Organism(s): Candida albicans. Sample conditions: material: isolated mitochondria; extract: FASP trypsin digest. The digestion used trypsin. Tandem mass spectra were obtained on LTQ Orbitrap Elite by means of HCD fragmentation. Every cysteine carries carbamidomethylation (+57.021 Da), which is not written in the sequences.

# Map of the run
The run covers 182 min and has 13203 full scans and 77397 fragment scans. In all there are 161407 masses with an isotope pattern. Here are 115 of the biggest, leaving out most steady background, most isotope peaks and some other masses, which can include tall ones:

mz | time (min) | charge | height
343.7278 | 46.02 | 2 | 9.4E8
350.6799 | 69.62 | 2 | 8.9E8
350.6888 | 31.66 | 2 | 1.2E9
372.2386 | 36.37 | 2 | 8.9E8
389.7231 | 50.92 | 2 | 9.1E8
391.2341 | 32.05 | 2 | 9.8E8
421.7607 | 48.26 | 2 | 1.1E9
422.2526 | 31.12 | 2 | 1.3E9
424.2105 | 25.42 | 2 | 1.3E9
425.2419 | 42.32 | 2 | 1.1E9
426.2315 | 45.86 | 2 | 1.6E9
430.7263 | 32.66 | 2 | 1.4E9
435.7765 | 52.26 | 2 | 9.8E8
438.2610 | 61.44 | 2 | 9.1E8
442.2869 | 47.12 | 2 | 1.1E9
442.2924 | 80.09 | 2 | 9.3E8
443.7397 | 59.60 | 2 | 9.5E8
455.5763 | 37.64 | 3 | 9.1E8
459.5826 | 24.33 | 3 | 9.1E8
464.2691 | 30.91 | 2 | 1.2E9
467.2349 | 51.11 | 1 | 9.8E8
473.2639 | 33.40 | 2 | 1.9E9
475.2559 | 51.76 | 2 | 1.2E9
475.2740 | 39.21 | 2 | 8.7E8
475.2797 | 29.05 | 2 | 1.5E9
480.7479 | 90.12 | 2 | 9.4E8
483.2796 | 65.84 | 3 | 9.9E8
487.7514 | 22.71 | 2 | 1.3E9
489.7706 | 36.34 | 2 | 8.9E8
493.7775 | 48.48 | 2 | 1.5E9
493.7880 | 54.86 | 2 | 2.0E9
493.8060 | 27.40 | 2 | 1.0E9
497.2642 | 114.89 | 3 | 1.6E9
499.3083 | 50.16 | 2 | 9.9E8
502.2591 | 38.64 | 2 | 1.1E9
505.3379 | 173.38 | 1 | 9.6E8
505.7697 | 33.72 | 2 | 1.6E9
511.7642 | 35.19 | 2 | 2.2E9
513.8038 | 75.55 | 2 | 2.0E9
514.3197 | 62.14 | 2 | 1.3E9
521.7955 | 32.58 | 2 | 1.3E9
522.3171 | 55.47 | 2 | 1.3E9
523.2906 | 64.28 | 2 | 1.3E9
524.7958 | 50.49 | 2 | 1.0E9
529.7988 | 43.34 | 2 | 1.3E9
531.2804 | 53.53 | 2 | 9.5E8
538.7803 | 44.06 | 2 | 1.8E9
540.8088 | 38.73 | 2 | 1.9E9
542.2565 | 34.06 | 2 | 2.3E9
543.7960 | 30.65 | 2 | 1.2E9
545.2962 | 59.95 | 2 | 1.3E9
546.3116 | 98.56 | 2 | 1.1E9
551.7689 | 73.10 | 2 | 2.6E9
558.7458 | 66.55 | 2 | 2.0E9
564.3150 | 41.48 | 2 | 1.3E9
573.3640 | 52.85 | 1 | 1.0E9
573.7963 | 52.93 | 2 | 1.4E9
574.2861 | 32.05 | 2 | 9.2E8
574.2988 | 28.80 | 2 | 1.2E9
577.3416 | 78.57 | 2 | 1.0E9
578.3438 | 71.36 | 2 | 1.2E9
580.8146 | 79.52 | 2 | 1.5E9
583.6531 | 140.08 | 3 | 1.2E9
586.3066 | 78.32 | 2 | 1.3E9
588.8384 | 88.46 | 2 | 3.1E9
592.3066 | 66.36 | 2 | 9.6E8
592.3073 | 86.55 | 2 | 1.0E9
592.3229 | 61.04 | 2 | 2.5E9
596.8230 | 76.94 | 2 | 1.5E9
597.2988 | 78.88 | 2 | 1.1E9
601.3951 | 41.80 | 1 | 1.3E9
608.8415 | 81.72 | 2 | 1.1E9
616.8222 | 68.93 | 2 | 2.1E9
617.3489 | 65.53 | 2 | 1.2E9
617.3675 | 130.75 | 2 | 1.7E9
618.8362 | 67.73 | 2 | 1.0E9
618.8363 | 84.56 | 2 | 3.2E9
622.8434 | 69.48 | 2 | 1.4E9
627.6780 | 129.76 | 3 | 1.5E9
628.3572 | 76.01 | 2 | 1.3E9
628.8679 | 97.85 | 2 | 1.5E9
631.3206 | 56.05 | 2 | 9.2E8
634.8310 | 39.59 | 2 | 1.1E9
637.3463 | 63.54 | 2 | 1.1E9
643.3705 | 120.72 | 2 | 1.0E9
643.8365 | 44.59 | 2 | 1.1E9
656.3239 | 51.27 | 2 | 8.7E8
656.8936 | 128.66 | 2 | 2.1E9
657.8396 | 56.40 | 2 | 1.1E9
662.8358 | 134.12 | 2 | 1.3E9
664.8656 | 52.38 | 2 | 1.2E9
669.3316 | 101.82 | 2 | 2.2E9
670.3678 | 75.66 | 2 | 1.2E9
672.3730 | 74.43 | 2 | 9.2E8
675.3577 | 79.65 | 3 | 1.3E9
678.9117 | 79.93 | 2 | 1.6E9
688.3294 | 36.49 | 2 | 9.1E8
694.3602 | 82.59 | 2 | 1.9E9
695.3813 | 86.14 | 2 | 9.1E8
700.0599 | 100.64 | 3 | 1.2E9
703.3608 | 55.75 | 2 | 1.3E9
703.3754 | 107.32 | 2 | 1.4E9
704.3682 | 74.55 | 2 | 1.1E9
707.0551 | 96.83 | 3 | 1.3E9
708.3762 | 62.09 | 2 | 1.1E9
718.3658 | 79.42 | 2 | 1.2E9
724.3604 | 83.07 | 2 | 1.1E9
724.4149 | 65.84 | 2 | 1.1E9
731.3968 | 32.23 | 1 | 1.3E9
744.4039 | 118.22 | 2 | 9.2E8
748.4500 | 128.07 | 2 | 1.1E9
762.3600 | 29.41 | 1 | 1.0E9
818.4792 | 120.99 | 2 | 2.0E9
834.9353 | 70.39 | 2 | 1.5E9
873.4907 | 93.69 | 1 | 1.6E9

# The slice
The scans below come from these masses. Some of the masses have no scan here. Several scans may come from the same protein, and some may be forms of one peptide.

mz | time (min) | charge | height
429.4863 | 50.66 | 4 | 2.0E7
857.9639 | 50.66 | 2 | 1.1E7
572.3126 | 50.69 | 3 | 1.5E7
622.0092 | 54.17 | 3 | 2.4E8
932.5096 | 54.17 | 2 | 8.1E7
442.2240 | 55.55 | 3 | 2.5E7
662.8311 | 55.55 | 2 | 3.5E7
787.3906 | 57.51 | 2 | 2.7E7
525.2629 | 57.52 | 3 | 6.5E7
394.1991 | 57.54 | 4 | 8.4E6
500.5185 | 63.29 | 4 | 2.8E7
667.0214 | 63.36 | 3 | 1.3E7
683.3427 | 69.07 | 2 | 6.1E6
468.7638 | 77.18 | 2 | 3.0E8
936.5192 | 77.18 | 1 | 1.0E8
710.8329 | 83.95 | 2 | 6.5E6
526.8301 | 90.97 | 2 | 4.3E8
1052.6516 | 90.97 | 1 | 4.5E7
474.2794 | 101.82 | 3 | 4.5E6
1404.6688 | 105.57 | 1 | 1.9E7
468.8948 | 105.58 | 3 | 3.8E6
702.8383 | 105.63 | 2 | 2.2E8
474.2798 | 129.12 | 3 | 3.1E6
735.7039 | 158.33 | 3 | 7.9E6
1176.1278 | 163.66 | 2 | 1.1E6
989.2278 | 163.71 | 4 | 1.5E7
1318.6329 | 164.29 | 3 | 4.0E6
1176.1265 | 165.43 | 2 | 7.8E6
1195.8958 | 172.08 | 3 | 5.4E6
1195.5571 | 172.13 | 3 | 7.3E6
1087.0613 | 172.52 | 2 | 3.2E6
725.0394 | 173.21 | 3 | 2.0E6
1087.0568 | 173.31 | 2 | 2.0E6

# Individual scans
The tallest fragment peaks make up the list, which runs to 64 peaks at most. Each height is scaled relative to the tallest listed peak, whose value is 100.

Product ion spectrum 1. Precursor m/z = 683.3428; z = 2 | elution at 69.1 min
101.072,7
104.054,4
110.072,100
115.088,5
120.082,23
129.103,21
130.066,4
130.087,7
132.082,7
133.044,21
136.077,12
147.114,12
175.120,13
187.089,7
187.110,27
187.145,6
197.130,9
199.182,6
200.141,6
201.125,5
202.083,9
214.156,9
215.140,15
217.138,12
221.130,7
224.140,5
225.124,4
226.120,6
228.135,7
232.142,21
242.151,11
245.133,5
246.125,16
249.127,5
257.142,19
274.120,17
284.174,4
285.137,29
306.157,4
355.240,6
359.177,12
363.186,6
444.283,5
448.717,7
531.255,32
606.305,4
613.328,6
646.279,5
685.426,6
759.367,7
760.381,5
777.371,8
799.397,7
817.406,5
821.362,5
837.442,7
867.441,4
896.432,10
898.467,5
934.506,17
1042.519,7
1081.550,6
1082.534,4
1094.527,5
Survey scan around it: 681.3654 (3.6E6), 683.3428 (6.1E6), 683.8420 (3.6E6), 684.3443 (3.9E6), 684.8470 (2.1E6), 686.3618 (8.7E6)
Peak assignments:
  187.110 y2+ +PA
  606.305 y6+
  1081.550 y10+
  285.137 b2+ +HF
  760.381 b6+
  817.406 b7+ +G
  1042.519 b9+ +PQ
  306.157 y3-H2O+
  799.397 b7-H2O+
  257.142 a2+
  101.072 Imm-Q
  110.072 Imm-H
  120.082 Imm-F
Proposed peptide: HFTINFGPQHPA - 65%

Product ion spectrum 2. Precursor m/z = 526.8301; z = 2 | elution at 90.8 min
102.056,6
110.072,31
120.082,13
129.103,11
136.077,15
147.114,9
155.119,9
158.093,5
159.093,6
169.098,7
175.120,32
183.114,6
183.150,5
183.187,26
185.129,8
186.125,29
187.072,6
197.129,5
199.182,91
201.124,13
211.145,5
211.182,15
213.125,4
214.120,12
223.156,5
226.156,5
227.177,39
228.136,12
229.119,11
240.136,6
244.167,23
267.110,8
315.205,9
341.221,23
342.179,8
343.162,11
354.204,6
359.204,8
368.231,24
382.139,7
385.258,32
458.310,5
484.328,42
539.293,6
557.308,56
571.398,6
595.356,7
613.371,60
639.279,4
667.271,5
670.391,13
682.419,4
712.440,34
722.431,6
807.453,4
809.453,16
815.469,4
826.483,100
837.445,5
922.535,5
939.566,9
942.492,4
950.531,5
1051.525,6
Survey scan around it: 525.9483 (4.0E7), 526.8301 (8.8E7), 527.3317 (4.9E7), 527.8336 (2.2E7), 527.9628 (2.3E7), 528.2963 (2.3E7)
Peak assignments:
  175.120 y1+ +R
  385.258 y3+ +PL
  484.328 y4+ +V
  613.371 y5+ +E
  712.440 y6+ +V
  826.483 y7+ +N
  939.566 y8+ +L
  227.177 b2+ +LL
  341.221 b3+ +N
  158.093 y1-NH3+
  368.231 y3-NH3+
  595.356 y5-H2O+
  809.453 y7-NH3+
  922.535 y8-NH3+
  199.182 a2+
  183.150 internal-PL-CO
  186.125 internal-NV-CO
  197.129 internal-VP
  201.124 internal-VE-CO
  211.145 internal-PL
  214.120 internal-NV
  228.136 internal-LN
  229.119 internal-VE
  343.162 internal-NVE
  102.056 Imm-E
Proposed peptide: LLNVEVPLR - 99%

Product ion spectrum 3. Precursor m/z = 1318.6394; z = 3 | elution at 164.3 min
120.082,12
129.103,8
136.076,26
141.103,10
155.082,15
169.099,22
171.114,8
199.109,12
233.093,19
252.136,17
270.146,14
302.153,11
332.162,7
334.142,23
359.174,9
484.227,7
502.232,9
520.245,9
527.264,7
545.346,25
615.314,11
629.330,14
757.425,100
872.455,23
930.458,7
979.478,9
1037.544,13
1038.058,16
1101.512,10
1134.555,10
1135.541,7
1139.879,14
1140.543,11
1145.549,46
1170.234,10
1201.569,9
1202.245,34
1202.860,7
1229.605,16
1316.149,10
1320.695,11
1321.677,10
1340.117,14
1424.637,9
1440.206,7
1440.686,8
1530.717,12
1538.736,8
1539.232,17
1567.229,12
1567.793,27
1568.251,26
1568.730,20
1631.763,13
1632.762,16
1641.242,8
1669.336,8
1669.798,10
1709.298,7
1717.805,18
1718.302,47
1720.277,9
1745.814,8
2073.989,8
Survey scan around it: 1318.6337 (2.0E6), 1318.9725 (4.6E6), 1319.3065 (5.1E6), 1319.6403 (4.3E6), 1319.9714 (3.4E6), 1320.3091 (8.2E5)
Peak assignments:
  545.346 y4+
  757.425 y6+ +PD
  872.455 y7+ +D
  1101.512 y9+ +ND
  1229.605 y10+ +K
  615.314 y10++
  1530.717 y12+ +WD
  1631.763 y13+ +T
  979.478 y16++ +VNI
  1538.736 y26++
  1567.229 y27++ +G
  1717.805 y30++ +PGF
  520.245 b5+
  129.103 y1-H2O+
  1709.298 y30-NH3++
  233.093 b2-H2O+
  334.142 b3-H2O+
  502.232 b5-H2O+
  252.136 internal-TPA-H2O
  270.146 internal-TPA
  359.174 internal-PGFG
  527.264 internal-PAPGFG
  120.082 Imm-F
  136.076 Imm-Y
  1539.232 y26++ M+1
  1632.762 y13+ M+1
  1718.302 y30++ M+1
Proposed peptide: YSTPAPGFGPTTFTEVLDDVNITWDKNDDPDRLEK - 90%

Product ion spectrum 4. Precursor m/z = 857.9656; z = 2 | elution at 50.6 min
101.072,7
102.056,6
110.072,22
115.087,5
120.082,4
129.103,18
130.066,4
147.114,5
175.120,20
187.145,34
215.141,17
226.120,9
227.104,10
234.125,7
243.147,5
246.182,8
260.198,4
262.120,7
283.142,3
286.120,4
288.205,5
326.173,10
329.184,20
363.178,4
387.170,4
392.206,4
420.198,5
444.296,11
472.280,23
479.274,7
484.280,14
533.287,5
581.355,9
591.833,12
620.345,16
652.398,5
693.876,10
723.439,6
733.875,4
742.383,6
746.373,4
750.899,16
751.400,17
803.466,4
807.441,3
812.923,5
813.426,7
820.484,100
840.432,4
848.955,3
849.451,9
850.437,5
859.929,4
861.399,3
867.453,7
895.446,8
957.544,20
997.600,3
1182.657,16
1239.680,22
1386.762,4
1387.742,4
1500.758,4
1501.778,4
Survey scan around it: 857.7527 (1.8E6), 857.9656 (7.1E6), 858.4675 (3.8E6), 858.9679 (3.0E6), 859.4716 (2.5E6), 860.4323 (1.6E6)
Peak assignments:
  175.120 y1+ +R
  288.205 y2+ +L
  444.296 y4+ +GV
  581.355 y5+ +H
  652.398 y6+ +A
  820.484 y8+ +PA
  957.544 y9+ +H
  479.274 y9++
  1182.657 y11+ +PQ
  591.833 y11++
  1239.680 y12+ +G
  620.345 y12++
  693.876 y13++ +F
  750.899 y14++ +N
  807.441 y15++ +I
  215.141 b2+ +TI
  329.184 b3+ +N
  895.446 b8+
  803.466 y8-NH3+
  742.383 y14-NH3++
  187.145 a2+
  867.453 a8+
  848.955 p-H2O++
  849.451 p-NH3++
  226.120 internal-PQ
  234.125 internal-NF-CO
  262.120 internal-NF
  283.142 internal-GPQ
  363.178 internal-PQH
  533.287 internal-PAAHGV
  101.072 Imm-Q
  110.072 Imm-H
  120.082 Imm-F
  751.400 y14++ M+1
Proposed peptide: TINFGPQHPAAHGVLR - 99%

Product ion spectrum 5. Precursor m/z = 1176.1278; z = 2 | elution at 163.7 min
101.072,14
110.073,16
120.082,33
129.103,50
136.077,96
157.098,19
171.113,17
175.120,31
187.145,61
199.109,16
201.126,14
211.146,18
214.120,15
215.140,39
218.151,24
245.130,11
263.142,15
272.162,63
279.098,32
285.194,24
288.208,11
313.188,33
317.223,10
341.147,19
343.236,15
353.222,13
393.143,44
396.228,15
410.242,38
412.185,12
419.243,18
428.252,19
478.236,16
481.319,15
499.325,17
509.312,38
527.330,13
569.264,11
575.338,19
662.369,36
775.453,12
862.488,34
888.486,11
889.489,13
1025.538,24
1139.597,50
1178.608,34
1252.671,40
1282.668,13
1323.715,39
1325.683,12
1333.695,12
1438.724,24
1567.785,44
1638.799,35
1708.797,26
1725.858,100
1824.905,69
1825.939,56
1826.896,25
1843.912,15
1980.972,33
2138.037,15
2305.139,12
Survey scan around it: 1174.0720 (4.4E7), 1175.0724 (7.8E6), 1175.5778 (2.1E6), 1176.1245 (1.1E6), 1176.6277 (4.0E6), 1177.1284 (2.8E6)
Peak assignments:
  175.120 y1+ +R
  288.208 y2+ +L
  419.243 y3+ +M
  575.338 y5+ +GV
  662.369 y6+ +S
  775.453 y7+ +L
  862.488 y8+ +S
  1025.538 y9+ +Y
  1139.597 y10+ +N
  1252.671 y11+ +L
  1323.715 y12+ +A
  1438.724 y13+ +D
  1567.785 y14+ +E
  1638.799 y15+ +A
  1725.858 y16+ +S
  1824.905 y17+ +V
  215.140 b2+ +TI
  272.162 b3+ +G
  428.252 b5+ +VG
  353.222 b4-H2O+
  410.242 b5-H2O+
  509.312 b6-H2O+
  187.145 a2+
  129.103 internal-GV-CO
  157.098 internal-GV
  171.113 internal-IG
  201.126 internal-SL
  214.120 internal-GVG
  313.188 internal-GVGV
  136.077 Imm-Y
Proposed peptide: TIGVGVVSAEDALNYSLSGVMLR - 99%

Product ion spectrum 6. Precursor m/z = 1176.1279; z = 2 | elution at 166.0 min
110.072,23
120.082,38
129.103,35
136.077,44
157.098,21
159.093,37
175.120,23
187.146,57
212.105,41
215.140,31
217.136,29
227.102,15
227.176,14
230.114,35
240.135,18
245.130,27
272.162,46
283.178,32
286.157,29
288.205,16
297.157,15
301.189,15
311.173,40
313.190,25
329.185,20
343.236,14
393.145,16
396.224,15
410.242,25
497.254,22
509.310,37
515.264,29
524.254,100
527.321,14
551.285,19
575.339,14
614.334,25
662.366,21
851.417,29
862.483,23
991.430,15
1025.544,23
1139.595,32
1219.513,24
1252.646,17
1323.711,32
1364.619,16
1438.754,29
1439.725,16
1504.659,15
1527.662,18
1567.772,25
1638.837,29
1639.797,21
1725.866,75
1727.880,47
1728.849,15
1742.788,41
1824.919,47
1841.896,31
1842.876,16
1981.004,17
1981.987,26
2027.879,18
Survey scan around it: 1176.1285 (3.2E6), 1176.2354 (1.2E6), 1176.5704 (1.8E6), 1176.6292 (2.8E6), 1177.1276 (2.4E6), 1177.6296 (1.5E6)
The same precursor as scan 5, but 2 min later. Shared peaks include scan 5's y8+, y9+, y10+, y12+, y13+, y14+, y16+ and y17+.
Peak assignments:
  175.120 y1+ +R
  288.205 y2+ +L
  575.339 y5+ +GVM
  662.366 y6+ +S
  862.483 y8+ +SL
  1025.544 y9+ +Y
  1139.595 y10+ +N
  1323.711 y12+ +AL
  1438.754 y13+ +D
  1567.772 y14+ +E
  1638.837 y15+ +A
  1725.866 y16+ +S
  1824.919 y17+ +V
  1981.004 y19+ +GV
  215.140 b2+ +TI
  272.162 b3+ +G
  527.321 b6+ +VGV
  410.242 b5-H2O+
  509.310 b6-H2O+
  187.146 a2+
  313.190 internal-GVGV
  136.077 Imm-Y
Proposed peptide: TIGVGVVSAEDALNYSLSGVMLR - 99%

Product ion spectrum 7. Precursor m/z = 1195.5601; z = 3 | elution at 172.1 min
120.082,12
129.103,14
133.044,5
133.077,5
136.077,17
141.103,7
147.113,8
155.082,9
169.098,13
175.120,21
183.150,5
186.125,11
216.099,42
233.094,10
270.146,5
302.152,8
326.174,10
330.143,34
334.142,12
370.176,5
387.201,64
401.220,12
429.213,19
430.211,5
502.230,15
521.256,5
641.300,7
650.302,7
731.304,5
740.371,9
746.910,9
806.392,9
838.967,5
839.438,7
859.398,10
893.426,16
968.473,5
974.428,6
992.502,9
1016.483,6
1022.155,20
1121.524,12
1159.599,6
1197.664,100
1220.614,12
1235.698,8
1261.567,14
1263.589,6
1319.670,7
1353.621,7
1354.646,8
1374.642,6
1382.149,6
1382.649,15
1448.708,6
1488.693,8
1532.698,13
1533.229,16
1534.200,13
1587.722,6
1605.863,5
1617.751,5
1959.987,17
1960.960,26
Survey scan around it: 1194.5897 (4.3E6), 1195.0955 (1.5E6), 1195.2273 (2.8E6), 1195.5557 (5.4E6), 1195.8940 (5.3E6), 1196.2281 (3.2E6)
Peak assignments:
  175.120 y1+ +R
  387.201 y3+ +PD
  502.230 y4+ +D
  731.304 y6+ +ND
  859.398 y7+ +K
  974.428 y8+ +D
  1261.567 y10+ +TW
  1374.642 y11+ +I
  1488.693 y12+ +N
  1353.621 y23++
  1382.149 y24++ +G
  370.176 y3-NH3+
  1121.524 y19-H2O++
  233.094 b2-H2O+
  334.142 b3-H2O+
  1533.229 b28-NH3++
  270.146 internal-TPA
  302.152 internal-PGF
  401.220 internal-ITW
  430.211 internal-WDK
  120.082 Imm-F
  136.077 Imm-Y
  1382.649 y24++ M+1
Proposed peptide: YSTPAPGFGPTTFTEVLDDVNITWDKNDDPDR at M+1 - 85%

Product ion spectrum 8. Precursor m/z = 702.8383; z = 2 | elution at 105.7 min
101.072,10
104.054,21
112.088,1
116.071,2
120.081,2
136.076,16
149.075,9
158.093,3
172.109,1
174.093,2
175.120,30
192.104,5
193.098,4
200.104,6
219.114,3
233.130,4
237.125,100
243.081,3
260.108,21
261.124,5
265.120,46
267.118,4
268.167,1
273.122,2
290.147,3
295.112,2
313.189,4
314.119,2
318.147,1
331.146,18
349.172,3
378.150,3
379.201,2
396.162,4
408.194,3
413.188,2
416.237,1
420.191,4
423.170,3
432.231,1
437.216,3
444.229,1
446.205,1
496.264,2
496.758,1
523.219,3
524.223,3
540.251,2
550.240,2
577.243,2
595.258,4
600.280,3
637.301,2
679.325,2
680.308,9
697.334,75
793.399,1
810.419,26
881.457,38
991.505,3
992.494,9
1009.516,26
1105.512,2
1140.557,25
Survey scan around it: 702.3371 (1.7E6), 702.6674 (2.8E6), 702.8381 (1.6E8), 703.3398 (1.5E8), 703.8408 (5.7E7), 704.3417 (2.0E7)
Peak assignments:
  175.120 y1+ +R
  290.147 y2+ +D
  437.216 y3+ +F
  600.280 y4+ +Y
  697.334 y5+ +P
  349.172 y5++
  810.419 y6+ +L
  881.457 y7+ +A
  1009.516 y8+ +Q
  1140.557 y9+ +M
  265.120 b2+ +TY
  396.162 b3+ +M
  524.223 b4+ +Q
  595.258 b5+ +A
  158.093 y1-NH3+
  273.122 y2-NH3+
  420.191 y3-NH3+
  679.325 y5-H2O+
  680.308 y5-NH3+
  793.399 y6-NH3+
  432.231 y7-H2O++
  991.505 y8-H2O+
  992.494 y8-NH3+
  378.150 b3-H2O+
  577.243 b5-H2O+
  237.125 a2+
  172.109 internal-QA-CO
  200.104 internal-QA
  233.130 internal-PY-CO
  260.108 internal-MQ
  261.124 internal-PY
  267.118 internal-YM-CO
  295.112 internal-YM
  313.189 internal-QAL
  331.146 internal-MQA
  408.194 internal-PYF
  423.170 internal-YMQ
  444.229 internal-MQAL
  523.219 internal-PYFD
  101.072 Imm-Q
  104.054 Imm-M
  112.088 Imm-R-NH3
  120.081 Imm-F
  136.076 Imm-Y
Proposed peptide: TYMQALPYFDR - 99%

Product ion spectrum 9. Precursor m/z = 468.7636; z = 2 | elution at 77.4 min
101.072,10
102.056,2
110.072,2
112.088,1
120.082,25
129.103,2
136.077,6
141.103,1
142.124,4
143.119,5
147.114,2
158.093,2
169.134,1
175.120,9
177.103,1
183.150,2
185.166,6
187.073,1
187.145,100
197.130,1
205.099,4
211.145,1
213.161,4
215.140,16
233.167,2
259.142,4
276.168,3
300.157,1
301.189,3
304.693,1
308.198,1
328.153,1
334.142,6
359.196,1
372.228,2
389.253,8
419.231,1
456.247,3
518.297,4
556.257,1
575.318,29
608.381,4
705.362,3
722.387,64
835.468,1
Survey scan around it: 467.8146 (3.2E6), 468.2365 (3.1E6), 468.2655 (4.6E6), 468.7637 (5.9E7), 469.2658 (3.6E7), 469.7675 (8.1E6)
Peak assignments:
  175.120 y1+ +R
  276.168 y2+ +T
  389.253 y3+ +I
  518.297 y4+ +E
  575.318 y5+ +G
  722.387 y6+ +F
  835.468 y7+ +L
  215.140 b2+ +TL
  419.231 b4+ +FG
  158.093 y1-NH3+
  259.142 y2-NH3+
  372.228 y3-NH3+
  705.362 y6-NH3+
  197.130 b2-H2O+
  187.145 a2+
  177.103 internal-FG-CO
  187.073 internal-GE
  205.099 internal-FG
  300.157 internal-GEI
  334.142 internal-FGE
  102.056 Imm-E
  112.088 Imm-R-NH3
  120.082 Imm-F
Proposed peptide: TLFGEITR - 99%

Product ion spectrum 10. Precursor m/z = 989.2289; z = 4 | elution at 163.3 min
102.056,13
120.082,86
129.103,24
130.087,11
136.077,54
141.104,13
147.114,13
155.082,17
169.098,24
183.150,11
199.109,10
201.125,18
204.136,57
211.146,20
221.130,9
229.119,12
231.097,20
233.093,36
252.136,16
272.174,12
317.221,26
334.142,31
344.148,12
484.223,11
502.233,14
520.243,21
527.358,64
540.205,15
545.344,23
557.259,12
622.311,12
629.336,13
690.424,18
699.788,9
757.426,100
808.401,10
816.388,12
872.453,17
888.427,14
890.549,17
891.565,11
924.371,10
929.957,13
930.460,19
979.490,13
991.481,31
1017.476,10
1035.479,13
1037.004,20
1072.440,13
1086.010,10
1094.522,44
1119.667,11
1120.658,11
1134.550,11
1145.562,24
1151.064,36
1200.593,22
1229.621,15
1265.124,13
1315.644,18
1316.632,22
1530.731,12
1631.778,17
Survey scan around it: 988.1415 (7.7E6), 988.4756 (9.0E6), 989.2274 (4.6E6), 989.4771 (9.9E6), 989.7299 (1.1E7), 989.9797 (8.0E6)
Same neutral mass as scan 3, in a different charge state. The peaks in common include scan 3's b5+, y4+, y6+, y7+, y10+, y12+, y13+ and y16++.
Peak assignments:
  147.114 y1+ +K
  545.344 y4+ +RLE
  757.426 y6+ +PD
  872.453 y7+ +D
  1229.621 y10+ +KND
  1530.731 y12+ +WD
  1631.778 y13+ +T
  816.388 y13++
  929.957 y15++ +NI
  979.490 y16++ +V
  1037.004 y17++ +D
  1094.522 y18++ +D
  1151.064 y19++ +L
  1200.593 y20++ +V
  1265.124 y21++ +E
  1315.644 y22++ +T
  1145.562 y30+++
  520.243 b5+
  129.103 y1-H2O+
  130.087 y1-NH3+
  1086.010 y18-NH3++
  233.093 b2-H2O+
  334.142 b3-H2O+
  502.233 b5-H2O+
  141.104 internal-PA-CO
  155.082 internal-PG
  169.098 internal-PA
  199.109 internal-TP
  201.125 internal-EV-CO
  229.119 internal-EV
  231.097 internal-TE
  344.148 internal-LDD
  102.056 Imm-E
  120.082 Imm-F
  136.077 Imm-Y
  930.460 y15++ M+1
Proposed peptide: YSTPAPGFGPTTFTEVLDDVNITWDKNDDPDRLEK - 90%

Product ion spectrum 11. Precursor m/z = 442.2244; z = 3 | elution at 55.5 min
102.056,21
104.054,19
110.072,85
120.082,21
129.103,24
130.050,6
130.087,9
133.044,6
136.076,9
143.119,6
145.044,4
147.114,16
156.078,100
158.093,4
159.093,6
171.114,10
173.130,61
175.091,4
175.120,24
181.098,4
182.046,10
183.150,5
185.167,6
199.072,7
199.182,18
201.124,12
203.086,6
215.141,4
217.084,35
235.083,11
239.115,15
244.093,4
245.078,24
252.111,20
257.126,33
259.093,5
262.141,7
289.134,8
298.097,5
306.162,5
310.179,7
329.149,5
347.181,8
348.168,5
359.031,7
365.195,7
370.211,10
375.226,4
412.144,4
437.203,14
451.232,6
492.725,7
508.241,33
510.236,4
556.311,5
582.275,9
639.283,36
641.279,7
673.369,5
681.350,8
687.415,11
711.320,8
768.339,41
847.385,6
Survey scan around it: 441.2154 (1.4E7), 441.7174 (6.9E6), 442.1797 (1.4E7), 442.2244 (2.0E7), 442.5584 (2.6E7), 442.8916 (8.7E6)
Peak assignments:
  156.078 y1+ +H
  257.126 y2+ +T
  370.211 y3+ +L
  556.311 y5+ +SV
  847.385 y7+ +CM
  492.725 y8++ +H
  239.115 y2-H2O+
  199.182 a2+
  365.195 internal-LNH
  412.144 internal-NHC
  104.054 Imm-M
  110.072 Imm-H
  133.044 Imm-C(cam)
Proposed peptide: ILNHCMSVLTH - 99%

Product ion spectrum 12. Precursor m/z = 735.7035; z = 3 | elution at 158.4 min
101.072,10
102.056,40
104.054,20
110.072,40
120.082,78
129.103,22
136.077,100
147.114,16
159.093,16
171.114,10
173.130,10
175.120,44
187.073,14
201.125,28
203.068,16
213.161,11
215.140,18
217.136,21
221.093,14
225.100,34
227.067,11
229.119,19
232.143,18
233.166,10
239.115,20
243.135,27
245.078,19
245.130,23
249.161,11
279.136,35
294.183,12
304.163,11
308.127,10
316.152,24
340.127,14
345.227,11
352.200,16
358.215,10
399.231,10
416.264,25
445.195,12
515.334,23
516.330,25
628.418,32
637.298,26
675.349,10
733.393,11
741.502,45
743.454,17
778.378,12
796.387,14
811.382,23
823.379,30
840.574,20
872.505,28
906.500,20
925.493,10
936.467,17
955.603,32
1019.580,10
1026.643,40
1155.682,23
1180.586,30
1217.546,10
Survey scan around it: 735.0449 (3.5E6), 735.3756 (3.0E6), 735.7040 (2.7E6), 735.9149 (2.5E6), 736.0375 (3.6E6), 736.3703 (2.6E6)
Peak assignments:
  175.120 y1+ +R
  304.163 y2+ +E
  637.298 y5+ +GFE
  823.379 y6+ +W
  936.467 y7+ +L
  1180.586 y9+ +PF
  239.115 b2+ +TH
  352.200 b3+ +I
  811.382 b8+
  358.215 internal-PFL
  102.056 Imm-E
  104.054 Imm-M
  110.072 Imm-H
  120.082 Imm-F
  159.093 Imm-W
Proposed peptide: THIMDVGGLTPFLWGFEER - 99%

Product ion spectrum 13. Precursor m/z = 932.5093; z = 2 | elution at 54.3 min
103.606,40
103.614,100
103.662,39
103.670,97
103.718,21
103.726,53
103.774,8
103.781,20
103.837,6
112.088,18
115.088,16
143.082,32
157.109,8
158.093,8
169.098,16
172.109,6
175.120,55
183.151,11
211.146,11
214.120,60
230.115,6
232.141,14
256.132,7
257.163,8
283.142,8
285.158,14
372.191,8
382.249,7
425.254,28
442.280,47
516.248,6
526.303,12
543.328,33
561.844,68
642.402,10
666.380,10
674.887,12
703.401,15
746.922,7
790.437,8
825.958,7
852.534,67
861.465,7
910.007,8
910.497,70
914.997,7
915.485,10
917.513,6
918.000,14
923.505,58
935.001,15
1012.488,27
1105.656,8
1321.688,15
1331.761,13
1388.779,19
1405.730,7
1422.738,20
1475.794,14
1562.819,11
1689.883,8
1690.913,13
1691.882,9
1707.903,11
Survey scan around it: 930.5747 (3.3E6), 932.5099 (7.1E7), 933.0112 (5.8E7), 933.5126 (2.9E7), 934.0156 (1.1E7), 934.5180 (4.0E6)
Peak assignments:
  175.120 y1+ +R
  232.141 y2+ +G
  442.280 y4+ +PL
  543.328 y5+ +T
  642.402 y6+ +V
  852.534 y8+ +PL
  561.844 y10++ +NR
  674.887 y12++ +PE
  703.401 y13++ +G
  746.922 y14++ +S
  790.437 y15++ +S
  825.958 y16++ +A
  861.465 y17++ +A
  143.082 b2+ +AA
  214.120 b3+ +A
  285.158 b4+ +A
  372.191 b5+ +S
  516.248 b7+ +SG
  1012.488 b11+
  1321.688 b14+ +PLV
  1422.738 b15+ +T
  1689.883 b18+ +PLG
  157.109 y1-H2O+
  158.093 y1-NH3+
  425.254 y4-NH3+
  526.303 y5-NH3+
  1105.656 y10-NH3+
  1331.761 y12-NH3+
  666.380 y12-NH3++
  1388.779 y13-NH3+
  1475.794 y14-NH3+
  1562.819 y15-NH3+
  1405.730 b15-NH3+
  115.088 a2+
  257.163 a4+
  923.505 p-H2O++
  183.151 internal-PL-CO
  211.146 internal-PL
  230.115 internal-AAS
  112.088 Imm-R-NH3
Proposed peptide: AAAASSGPENRPLVTPLGR - 99%

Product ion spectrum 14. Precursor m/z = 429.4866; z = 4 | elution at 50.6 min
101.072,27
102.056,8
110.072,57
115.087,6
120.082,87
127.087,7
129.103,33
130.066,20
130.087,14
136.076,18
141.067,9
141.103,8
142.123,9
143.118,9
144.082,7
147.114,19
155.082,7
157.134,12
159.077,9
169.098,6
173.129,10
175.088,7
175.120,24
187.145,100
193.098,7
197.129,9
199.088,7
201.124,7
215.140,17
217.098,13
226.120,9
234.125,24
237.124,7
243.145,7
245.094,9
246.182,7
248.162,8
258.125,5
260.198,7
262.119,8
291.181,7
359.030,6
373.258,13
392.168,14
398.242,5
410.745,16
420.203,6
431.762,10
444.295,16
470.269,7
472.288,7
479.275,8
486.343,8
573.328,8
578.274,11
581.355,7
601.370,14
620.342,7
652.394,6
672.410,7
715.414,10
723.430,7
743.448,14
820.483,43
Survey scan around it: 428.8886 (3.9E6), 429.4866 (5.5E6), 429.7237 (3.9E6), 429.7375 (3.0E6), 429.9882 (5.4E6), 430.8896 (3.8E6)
The same neutral mass as scan 4, at another charge and at about the same time. Shared peaks include that scan's b2+, y1+, y4+, y5+, y6+, y8+, y9++ and y12++.
Peak assignments:
  175.120 y1+ +R
  444.295 y4+ +GVL
  581.355 y5+ +H
  291.181 y5++
  652.394 y6+ +A
  723.430 y7+ +A
  820.483 y8+ +P
  410.745 y8++
  479.275 y9++ +H
  620.342 y12++ +GPQ
  215.140 b2+ +TI
  197.129 b2-H2O+
  187.145 a2+
  127.087 internal-GP-CO
  141.103 internal-PA-CO
  155.082 internal-GP
  169.098 internal-PA
  226.120 internal-PQ
  234.125 internal-NF-CO
  262.119 internal-NF
  420.203 internal-GPQH
  101.072 Imm-Q
  110.072 Imm-H
  120.082 Imm-F
Proposed peptide: TINFGPQHPAAHGVLR - 99%

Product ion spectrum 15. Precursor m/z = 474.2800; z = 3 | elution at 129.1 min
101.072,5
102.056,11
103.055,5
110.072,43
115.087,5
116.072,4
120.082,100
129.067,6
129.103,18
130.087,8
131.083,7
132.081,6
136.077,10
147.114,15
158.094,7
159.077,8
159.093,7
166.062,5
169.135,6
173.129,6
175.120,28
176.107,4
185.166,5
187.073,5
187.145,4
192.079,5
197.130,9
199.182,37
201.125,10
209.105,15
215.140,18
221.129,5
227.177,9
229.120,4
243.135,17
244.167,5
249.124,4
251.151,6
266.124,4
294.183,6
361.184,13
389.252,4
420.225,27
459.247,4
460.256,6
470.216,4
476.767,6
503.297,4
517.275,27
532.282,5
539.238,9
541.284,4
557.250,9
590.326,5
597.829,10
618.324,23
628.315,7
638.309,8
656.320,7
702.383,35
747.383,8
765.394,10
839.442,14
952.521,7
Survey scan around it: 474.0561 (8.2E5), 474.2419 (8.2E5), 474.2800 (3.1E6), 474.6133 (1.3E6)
Peak assignments:
  175.120 y1+ +R
  702.383 y6+
  839.442 y7+ +H
  420.225 y7++
  952.521 y8+ +L
  476.767 y8++
  541.284 y9++ +E
  597.829 y10++ +L
  227.177 b2+ +LI
  158.094 y1-NH3+
  532.282 y9-H2O++
  199.182 a2+
  102.056 Imm-E
  110.072 Imm-H
Proposed peptide: LILELHGEEIVR - 99%

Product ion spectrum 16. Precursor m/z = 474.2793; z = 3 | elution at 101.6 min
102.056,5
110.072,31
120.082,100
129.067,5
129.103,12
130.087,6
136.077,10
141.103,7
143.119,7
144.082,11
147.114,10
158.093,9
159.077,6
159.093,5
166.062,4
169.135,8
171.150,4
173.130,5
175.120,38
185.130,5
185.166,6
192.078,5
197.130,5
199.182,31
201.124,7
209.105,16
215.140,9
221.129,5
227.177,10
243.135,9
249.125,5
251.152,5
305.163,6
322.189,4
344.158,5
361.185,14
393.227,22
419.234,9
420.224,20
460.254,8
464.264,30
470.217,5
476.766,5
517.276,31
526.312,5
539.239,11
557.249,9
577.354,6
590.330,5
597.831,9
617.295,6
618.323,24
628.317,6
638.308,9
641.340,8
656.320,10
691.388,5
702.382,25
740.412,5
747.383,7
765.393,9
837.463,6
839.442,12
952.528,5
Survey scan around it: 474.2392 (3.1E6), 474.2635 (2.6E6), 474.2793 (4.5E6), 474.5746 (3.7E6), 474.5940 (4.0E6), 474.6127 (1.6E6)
Same precursor as scan 15, but 28 min earlier. Shared peaks include that scan's b2+, y1+, y6+, y7+, y7++, y8+, y8++ and y10++.
Peak assignments:
  175.120 y1+ +R
  702.382 y6+
  839.442 y7+ +H
  420.224 y7++
  952.528 y8+ +L
  476.766 y8++
  597.831 y10++ +LE
  227.177 b2+ +LI
  158.093 y1-NH3+
  199.182 a2+
  102.056 Imm-E
  110.072 Imm-H
Proposed peptide: LILELHGEEIVR - 90%

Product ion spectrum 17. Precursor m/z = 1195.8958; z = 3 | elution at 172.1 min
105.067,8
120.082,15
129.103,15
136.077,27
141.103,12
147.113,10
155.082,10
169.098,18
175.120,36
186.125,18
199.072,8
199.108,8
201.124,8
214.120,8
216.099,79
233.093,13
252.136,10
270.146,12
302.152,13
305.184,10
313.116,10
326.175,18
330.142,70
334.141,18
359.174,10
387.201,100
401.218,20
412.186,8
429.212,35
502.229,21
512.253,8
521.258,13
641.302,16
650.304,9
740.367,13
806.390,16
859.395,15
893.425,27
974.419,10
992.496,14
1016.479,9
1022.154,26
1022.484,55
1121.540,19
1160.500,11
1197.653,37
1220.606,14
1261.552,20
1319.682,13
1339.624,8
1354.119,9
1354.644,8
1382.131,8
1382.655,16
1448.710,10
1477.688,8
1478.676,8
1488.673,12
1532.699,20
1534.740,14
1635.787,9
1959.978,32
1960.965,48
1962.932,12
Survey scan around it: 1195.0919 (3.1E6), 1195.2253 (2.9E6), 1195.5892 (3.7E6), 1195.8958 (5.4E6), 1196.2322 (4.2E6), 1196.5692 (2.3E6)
Peak assignments:
  175.120 y1+ +R
  387.201 y3+ +PD
  502.229 y4+ +D
  859.395 y7+ +KND
  974.419 y8+ +D
  1160.500 y9+ +W
  1261.552 y10+ +T
  1488.673 y12+ +NI
  1382.131 y24++
  1532.699 y27++ +PGF
  233.093 b2-H2O+
  334.141 b3-H2O+
  1635.787 b16-H2O+
  252.136 internal-TPA-H2O
  270.146 internal-TPA
  302.152 internal-PGF
  359.174 internal-PGFG
  401.218 internal-ITW
  120.082 Imm-F
  136.077 Imm-Y
Proposed peptide: YSTPAPGFGPTTFTEVLDDVNITWDKNDDPDR at M+2 - 90%

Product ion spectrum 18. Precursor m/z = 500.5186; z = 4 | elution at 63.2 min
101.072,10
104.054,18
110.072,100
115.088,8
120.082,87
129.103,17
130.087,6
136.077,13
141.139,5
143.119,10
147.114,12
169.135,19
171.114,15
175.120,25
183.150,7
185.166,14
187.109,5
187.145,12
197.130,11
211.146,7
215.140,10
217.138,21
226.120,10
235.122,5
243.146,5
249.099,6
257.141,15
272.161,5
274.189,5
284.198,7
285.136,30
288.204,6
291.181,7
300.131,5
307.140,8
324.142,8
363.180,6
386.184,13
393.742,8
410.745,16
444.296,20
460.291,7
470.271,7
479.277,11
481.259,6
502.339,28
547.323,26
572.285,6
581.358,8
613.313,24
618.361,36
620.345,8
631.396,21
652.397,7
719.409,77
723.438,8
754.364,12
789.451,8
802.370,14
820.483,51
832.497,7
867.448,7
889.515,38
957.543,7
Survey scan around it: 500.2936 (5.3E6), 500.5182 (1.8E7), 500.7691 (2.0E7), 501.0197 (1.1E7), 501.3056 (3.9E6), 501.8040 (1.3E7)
Against scan 14, this peptide measures about 284.13 Da heavier. The peaks in common include that scan's y4+, y5+, y5++, y6+, y8+, y8++, y9++ and y12++.
Peak assignments:
  175.120 y1+ +R
  288.204 y2+ +L
  444.296 y4+ +GV
  581.358 y5+ +H
  291.181 y5++
  652.397 y6+ +A
  820.483 y8+ +PA
  410.745 y8++
  957.543 y9+ +H
  479.277 y9++
  620.345 y12++ +GPQ
  285.136 b2+ +HF
  386.184 b3+ +T
  613.313 b5+ +IN
  481.259 b4-H2O+
  257.141 a2+
  187.145 internal-TI-CO
  197.130 internal-TI-H2O
  215.140 internal-TI
  226.120 internal-PQ
  235.122 internal-HP
  363.180 internal-PQH
  101.072 Imm-Q
  110.072 Imm-H
  120.082 Imm-F
Proposed peptide: HFTINFGPQHPAAHGVLR - 99%

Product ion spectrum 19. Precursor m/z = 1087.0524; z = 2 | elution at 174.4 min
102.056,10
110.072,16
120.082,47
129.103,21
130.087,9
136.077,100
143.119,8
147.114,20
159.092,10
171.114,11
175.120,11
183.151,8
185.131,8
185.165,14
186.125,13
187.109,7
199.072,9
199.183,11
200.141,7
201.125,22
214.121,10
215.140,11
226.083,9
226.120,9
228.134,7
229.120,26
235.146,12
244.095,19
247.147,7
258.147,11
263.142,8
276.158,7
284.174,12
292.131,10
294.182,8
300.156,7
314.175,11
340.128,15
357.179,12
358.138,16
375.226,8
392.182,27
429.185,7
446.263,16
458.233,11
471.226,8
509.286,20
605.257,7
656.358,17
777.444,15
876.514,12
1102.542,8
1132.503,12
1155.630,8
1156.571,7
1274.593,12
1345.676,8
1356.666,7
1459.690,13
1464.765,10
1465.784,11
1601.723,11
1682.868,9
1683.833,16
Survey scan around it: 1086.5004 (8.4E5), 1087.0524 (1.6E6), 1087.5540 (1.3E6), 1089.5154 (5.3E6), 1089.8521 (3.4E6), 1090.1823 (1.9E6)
Peak assignments:
  147.114 y1+ +K
  276.158 y2+ +E
  375.226 y3+ +V
  446.263 y4+ +A
  777.444 y7+ +FAL
  876.514 y8+ +V
  1464.765 y13+
  1682.868 y15+ +SM
  229.120 b2+ +LD
  392.182 b3+ +Y
  129.103 y1-H2O+
  130.087 y1-NH3+
  258.147 y2-H2O+
  201.125 a2+
  300.156 internal-AVE
  357.179 internal-NEL
  102.056 Imm-E
  120.082 Imm-F
  136.077 Imm-Y
Proposed peptide: LDYVSMMTNELVFALAVEK - 99%

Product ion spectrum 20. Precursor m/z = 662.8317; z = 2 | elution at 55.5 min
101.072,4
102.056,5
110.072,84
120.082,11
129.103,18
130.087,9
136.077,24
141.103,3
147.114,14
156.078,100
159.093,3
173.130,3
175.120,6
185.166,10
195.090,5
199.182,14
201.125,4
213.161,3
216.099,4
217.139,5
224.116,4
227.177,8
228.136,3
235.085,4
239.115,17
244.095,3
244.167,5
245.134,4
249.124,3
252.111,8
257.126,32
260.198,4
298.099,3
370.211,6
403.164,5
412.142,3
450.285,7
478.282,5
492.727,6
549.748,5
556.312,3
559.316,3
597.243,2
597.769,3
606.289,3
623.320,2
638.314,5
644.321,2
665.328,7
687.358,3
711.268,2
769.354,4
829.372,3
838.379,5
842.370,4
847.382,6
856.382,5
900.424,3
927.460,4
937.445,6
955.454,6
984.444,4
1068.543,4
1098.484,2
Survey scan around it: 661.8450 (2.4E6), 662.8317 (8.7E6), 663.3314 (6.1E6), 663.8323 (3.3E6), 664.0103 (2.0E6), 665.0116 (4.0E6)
The same neutral mass as scan 11, at another charge and at about the same time. Recurring here: scan 11's y1+, y2+, y3+, y5+, y7+ and y8++.
Peak assignments:
  156.078 y1+ +H
  257.126 y2+ +T
  370.211 y3+ +L
  556.312 y5+ +SV
  687.358 y6+ +M
  847.382 y7+ +C
  984.444 y8+ +H
  492.727 y8++
  1098.484 y9+ +N
  549.748 y9++
  606.289 y10++ +L
  227.177 b2+ +IL
  478.282 b4+ +NH
  638.314 b5+ +C
  769.354 b6+ +M
  856.382 b7+ +S
  955.454 b8+ +V
  1068.543 b9+ +L
  239.115 y2-H2O+
  829.372 y7-H2O+
  838.379 b7-H2O+
  937.445 b8-H2O+
  199.182 a2+
  450.285 a4+
  927.460 a8+
  185.166 internal-VL-CO
  213.161 internal-VL
  224.116 internal-NH-CO
  228.136 internal-LN
  252.111 internal-NH
  298.099 internal-HC
  412.142 internal-NHC
  110.072 Imm-H
Proposed peptide: ILNHCMSVLTH - 99%

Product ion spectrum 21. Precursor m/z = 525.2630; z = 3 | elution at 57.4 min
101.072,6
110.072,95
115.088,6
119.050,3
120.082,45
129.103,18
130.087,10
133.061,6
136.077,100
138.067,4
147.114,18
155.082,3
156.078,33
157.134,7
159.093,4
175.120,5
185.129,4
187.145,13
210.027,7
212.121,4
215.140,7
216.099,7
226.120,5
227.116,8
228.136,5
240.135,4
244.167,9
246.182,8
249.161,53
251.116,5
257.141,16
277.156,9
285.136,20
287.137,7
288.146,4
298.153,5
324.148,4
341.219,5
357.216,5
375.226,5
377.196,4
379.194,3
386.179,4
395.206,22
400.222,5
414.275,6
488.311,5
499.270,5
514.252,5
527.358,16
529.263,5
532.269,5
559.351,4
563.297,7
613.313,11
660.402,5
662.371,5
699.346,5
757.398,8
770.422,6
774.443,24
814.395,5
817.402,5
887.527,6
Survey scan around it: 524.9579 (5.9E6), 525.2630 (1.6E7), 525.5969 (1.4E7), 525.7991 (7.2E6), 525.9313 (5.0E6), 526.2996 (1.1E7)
Compared with scan 18, this peptide measures about 425.28 Da lighter. The peaks in common include that scan's b2+ and b5+. Moved by the same mass: that scan's y5+ to 156.078 (y1+ here), y6+ to 227.116 (y2+ here), y8+ to 395.206 (y4+ here), y9+ to 532.269 (y5+ here).
Peak assignments:
  156.078 y1+ +H
  227.116 y2+ +A
  298.153 y3+ +A
  395.206 y4+ +P
  532.269 y5+ +H
  379.194 y7++ +PQ
  814.395 y8+ +G
  285.136 b2+ +HF
  499.270 b4+ +TI
  613.313 b5+ +N
  817.402 b7+ +FG
  138.067 y1-H2O+
  377.196 y4-H2O+
  257.141 a2+
  240.135 internal-PAA
  101.072 Imm-Q
  110.072 Imm-H
  120.082 Imm-F
Proposed peptide: HFTINFGPQHPAAH - 99%

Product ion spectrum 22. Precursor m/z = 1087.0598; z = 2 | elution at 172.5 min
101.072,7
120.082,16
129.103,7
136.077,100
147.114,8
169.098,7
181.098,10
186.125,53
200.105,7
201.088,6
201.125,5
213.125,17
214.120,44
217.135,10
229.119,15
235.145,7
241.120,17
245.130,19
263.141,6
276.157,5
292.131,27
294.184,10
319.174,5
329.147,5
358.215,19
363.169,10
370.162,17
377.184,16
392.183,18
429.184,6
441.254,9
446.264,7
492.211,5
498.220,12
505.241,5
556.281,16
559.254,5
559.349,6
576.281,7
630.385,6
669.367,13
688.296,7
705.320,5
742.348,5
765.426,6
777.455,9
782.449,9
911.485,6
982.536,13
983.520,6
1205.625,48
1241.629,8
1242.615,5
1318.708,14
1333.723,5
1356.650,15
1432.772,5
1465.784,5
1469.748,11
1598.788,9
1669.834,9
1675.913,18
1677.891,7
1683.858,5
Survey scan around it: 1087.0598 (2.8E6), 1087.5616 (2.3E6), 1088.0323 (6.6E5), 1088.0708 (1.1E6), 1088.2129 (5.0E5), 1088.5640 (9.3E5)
Same precursor as scan 19, but 2 min earlier. The peaks in common include scan 19's b2+, b3+, y1+, y2+, y4+ and y7+.
Peak assignments:
  147.114 y1+ +K
  276.157 y2+ +E
  446.264 y4+ +AV
  559.349 y5+ +L
  630.385 y6+ +A
  777.455 y7+ +F
  229.119 b2+ +LD
  392.183 b3+ +Y
  129.103 y1-H2O+
  201.125 a2+
  120.082 Imm-F
  136.077 Imm-Y
Proposed peptide: LDYVSMMTNELVFALAVEK - 99%

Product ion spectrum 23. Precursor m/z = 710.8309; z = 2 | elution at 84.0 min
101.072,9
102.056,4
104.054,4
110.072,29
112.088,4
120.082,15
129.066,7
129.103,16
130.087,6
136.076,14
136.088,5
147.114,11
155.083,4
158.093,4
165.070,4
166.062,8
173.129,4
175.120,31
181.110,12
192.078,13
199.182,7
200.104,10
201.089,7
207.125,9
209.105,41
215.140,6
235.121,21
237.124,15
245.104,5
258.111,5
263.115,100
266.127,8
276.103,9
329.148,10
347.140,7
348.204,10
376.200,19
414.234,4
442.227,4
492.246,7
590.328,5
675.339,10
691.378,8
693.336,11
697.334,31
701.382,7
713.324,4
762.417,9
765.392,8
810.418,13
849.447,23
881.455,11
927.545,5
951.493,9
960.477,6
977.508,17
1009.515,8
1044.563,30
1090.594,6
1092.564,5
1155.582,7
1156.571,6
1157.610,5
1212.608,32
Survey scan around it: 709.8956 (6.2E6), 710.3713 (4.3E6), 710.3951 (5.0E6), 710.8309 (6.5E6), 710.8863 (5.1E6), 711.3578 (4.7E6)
Relative to scan 8, the neutral mass is about 15.99 Da heavier. Shared peaks include that scan's y1+, y5+, y6+, y7+ and y8+.
Peak assignments:
  175.120 y1+ +R
  697.334 y5+
  810.418 y6+ +L
  881.455 y7+ +A
  1009.515 y8+ +Q
  158.093 y1-NH3+
  237.124 a2+
  101.072 Imm-Q
  104.054 Imm-M
  112.088 Imm-R-NH3
  120.082 Imm-F
  136.076 Imm-Y
Proposed peptide: TYM[Oxidation]QALPYFDR - 90%
Another precursor seems to contribute: AGAELQSATSAAVSR, 2+, precursor 709.87. Ions: b2+ 129.066, b3+ 200.104, b4+ 329.148, y6+ 590.328, y7+ 691.378, y8+ 762.417, y9+ 849.447, y10+ 977.508, y11+ 1090.594

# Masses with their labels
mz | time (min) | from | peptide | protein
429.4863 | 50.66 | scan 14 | TINFGPQHPAAHGVLR | NUC2
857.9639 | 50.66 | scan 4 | TINFGPQHPAAHGVLR | NUC2
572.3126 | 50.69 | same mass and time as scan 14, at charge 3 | TINFGPQHPAAHGVLR | NUC2
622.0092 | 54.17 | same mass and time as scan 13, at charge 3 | AAAASSGPENRPLVTPLGR | NUC2
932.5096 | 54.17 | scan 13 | AAAASSGPENRPLVTPLGR | NUC2
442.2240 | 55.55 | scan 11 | ILNHCMSVLTH | NUC2
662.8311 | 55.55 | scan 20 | ILNHCMSVLTH | NUC2
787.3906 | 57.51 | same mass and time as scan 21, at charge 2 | HFTINFGPQHPAAH | NUC2
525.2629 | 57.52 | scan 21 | HFTINFGPQHPAAH | NUC2
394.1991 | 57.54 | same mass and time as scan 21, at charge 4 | HFTINFGPQHPAAH | NUC2
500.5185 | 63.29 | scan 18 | HFTINFGPQHPAAHGVLR | NUC2
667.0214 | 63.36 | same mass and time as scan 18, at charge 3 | HFTINFGPQHPAAHGVLR | NUC2
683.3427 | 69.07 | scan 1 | HFTINFGPQHPA (uncertain) | NUC2, if the peptide is right
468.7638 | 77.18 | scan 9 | TLFGEITR | NUC2
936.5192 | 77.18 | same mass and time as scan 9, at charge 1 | TLFGEITR | NUC2
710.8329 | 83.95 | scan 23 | TYM[Oxidation]QALPYFDR | NUC2
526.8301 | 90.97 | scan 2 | LLNVEVPLR | NUC2
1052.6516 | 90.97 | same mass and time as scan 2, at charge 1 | LLNVEVPLR | NUC2
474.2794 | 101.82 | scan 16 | LILELHGEEIVR | NUC2
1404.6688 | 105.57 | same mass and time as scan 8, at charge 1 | TYMQALPYFDR | NUC2
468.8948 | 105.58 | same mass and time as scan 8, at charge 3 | TYMQALPYFDR | NUC2
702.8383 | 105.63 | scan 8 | TYMQALPYFDR | NUC2
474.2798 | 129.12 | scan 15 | LILELHGEEIVR | NUC2
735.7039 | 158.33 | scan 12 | THIMDVGGLTPFLWGFEER | NUC2
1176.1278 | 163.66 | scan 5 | TIGVGVVSAEDALNYSLSGVMLR | NUC2
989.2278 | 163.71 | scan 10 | YSTPAPGFGPTTFTEVLDDVNITWDKNDDPDRLEK | NUC2
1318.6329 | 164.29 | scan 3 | YSTPAPGFGPTTFTEVLDDVNITWDKNDDPDRLEK | NUC2
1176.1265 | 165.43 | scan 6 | TIGVGVVSAEDALNYSLSGVMLR | NUC2
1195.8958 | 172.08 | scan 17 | YSTPAPGFGPTTFTEVLDDVNITWDKNDDPDR at M+2 | NUC2
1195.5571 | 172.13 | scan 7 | YSTPAPGFGPTTFTEVLDDVNITWDKNDDPDR at M+1 | NUC2
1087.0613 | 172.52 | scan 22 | LDYVSMMTNELVFALAVEK | NUC2
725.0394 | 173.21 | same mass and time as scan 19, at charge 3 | LDYVSMMTNELVFALAVEK | NUC2
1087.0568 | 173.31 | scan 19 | LDYVSMMTNELVFALAVEK | NUC2

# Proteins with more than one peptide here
- Scans 2, 3, 4, 5, 6, 7, 8, 9, 10, 11, 12, 13, 14, 15, 16, 17, 18, 19, 20, 21, 22 and 23: 14 peptides of Nuc2p (NUC2, Q5AH07). These scans cover residues 30-48, 53-87, 94-123, 143-181, 187-222 and 287-309 of its 478 residues. Scan 1 may belong here too.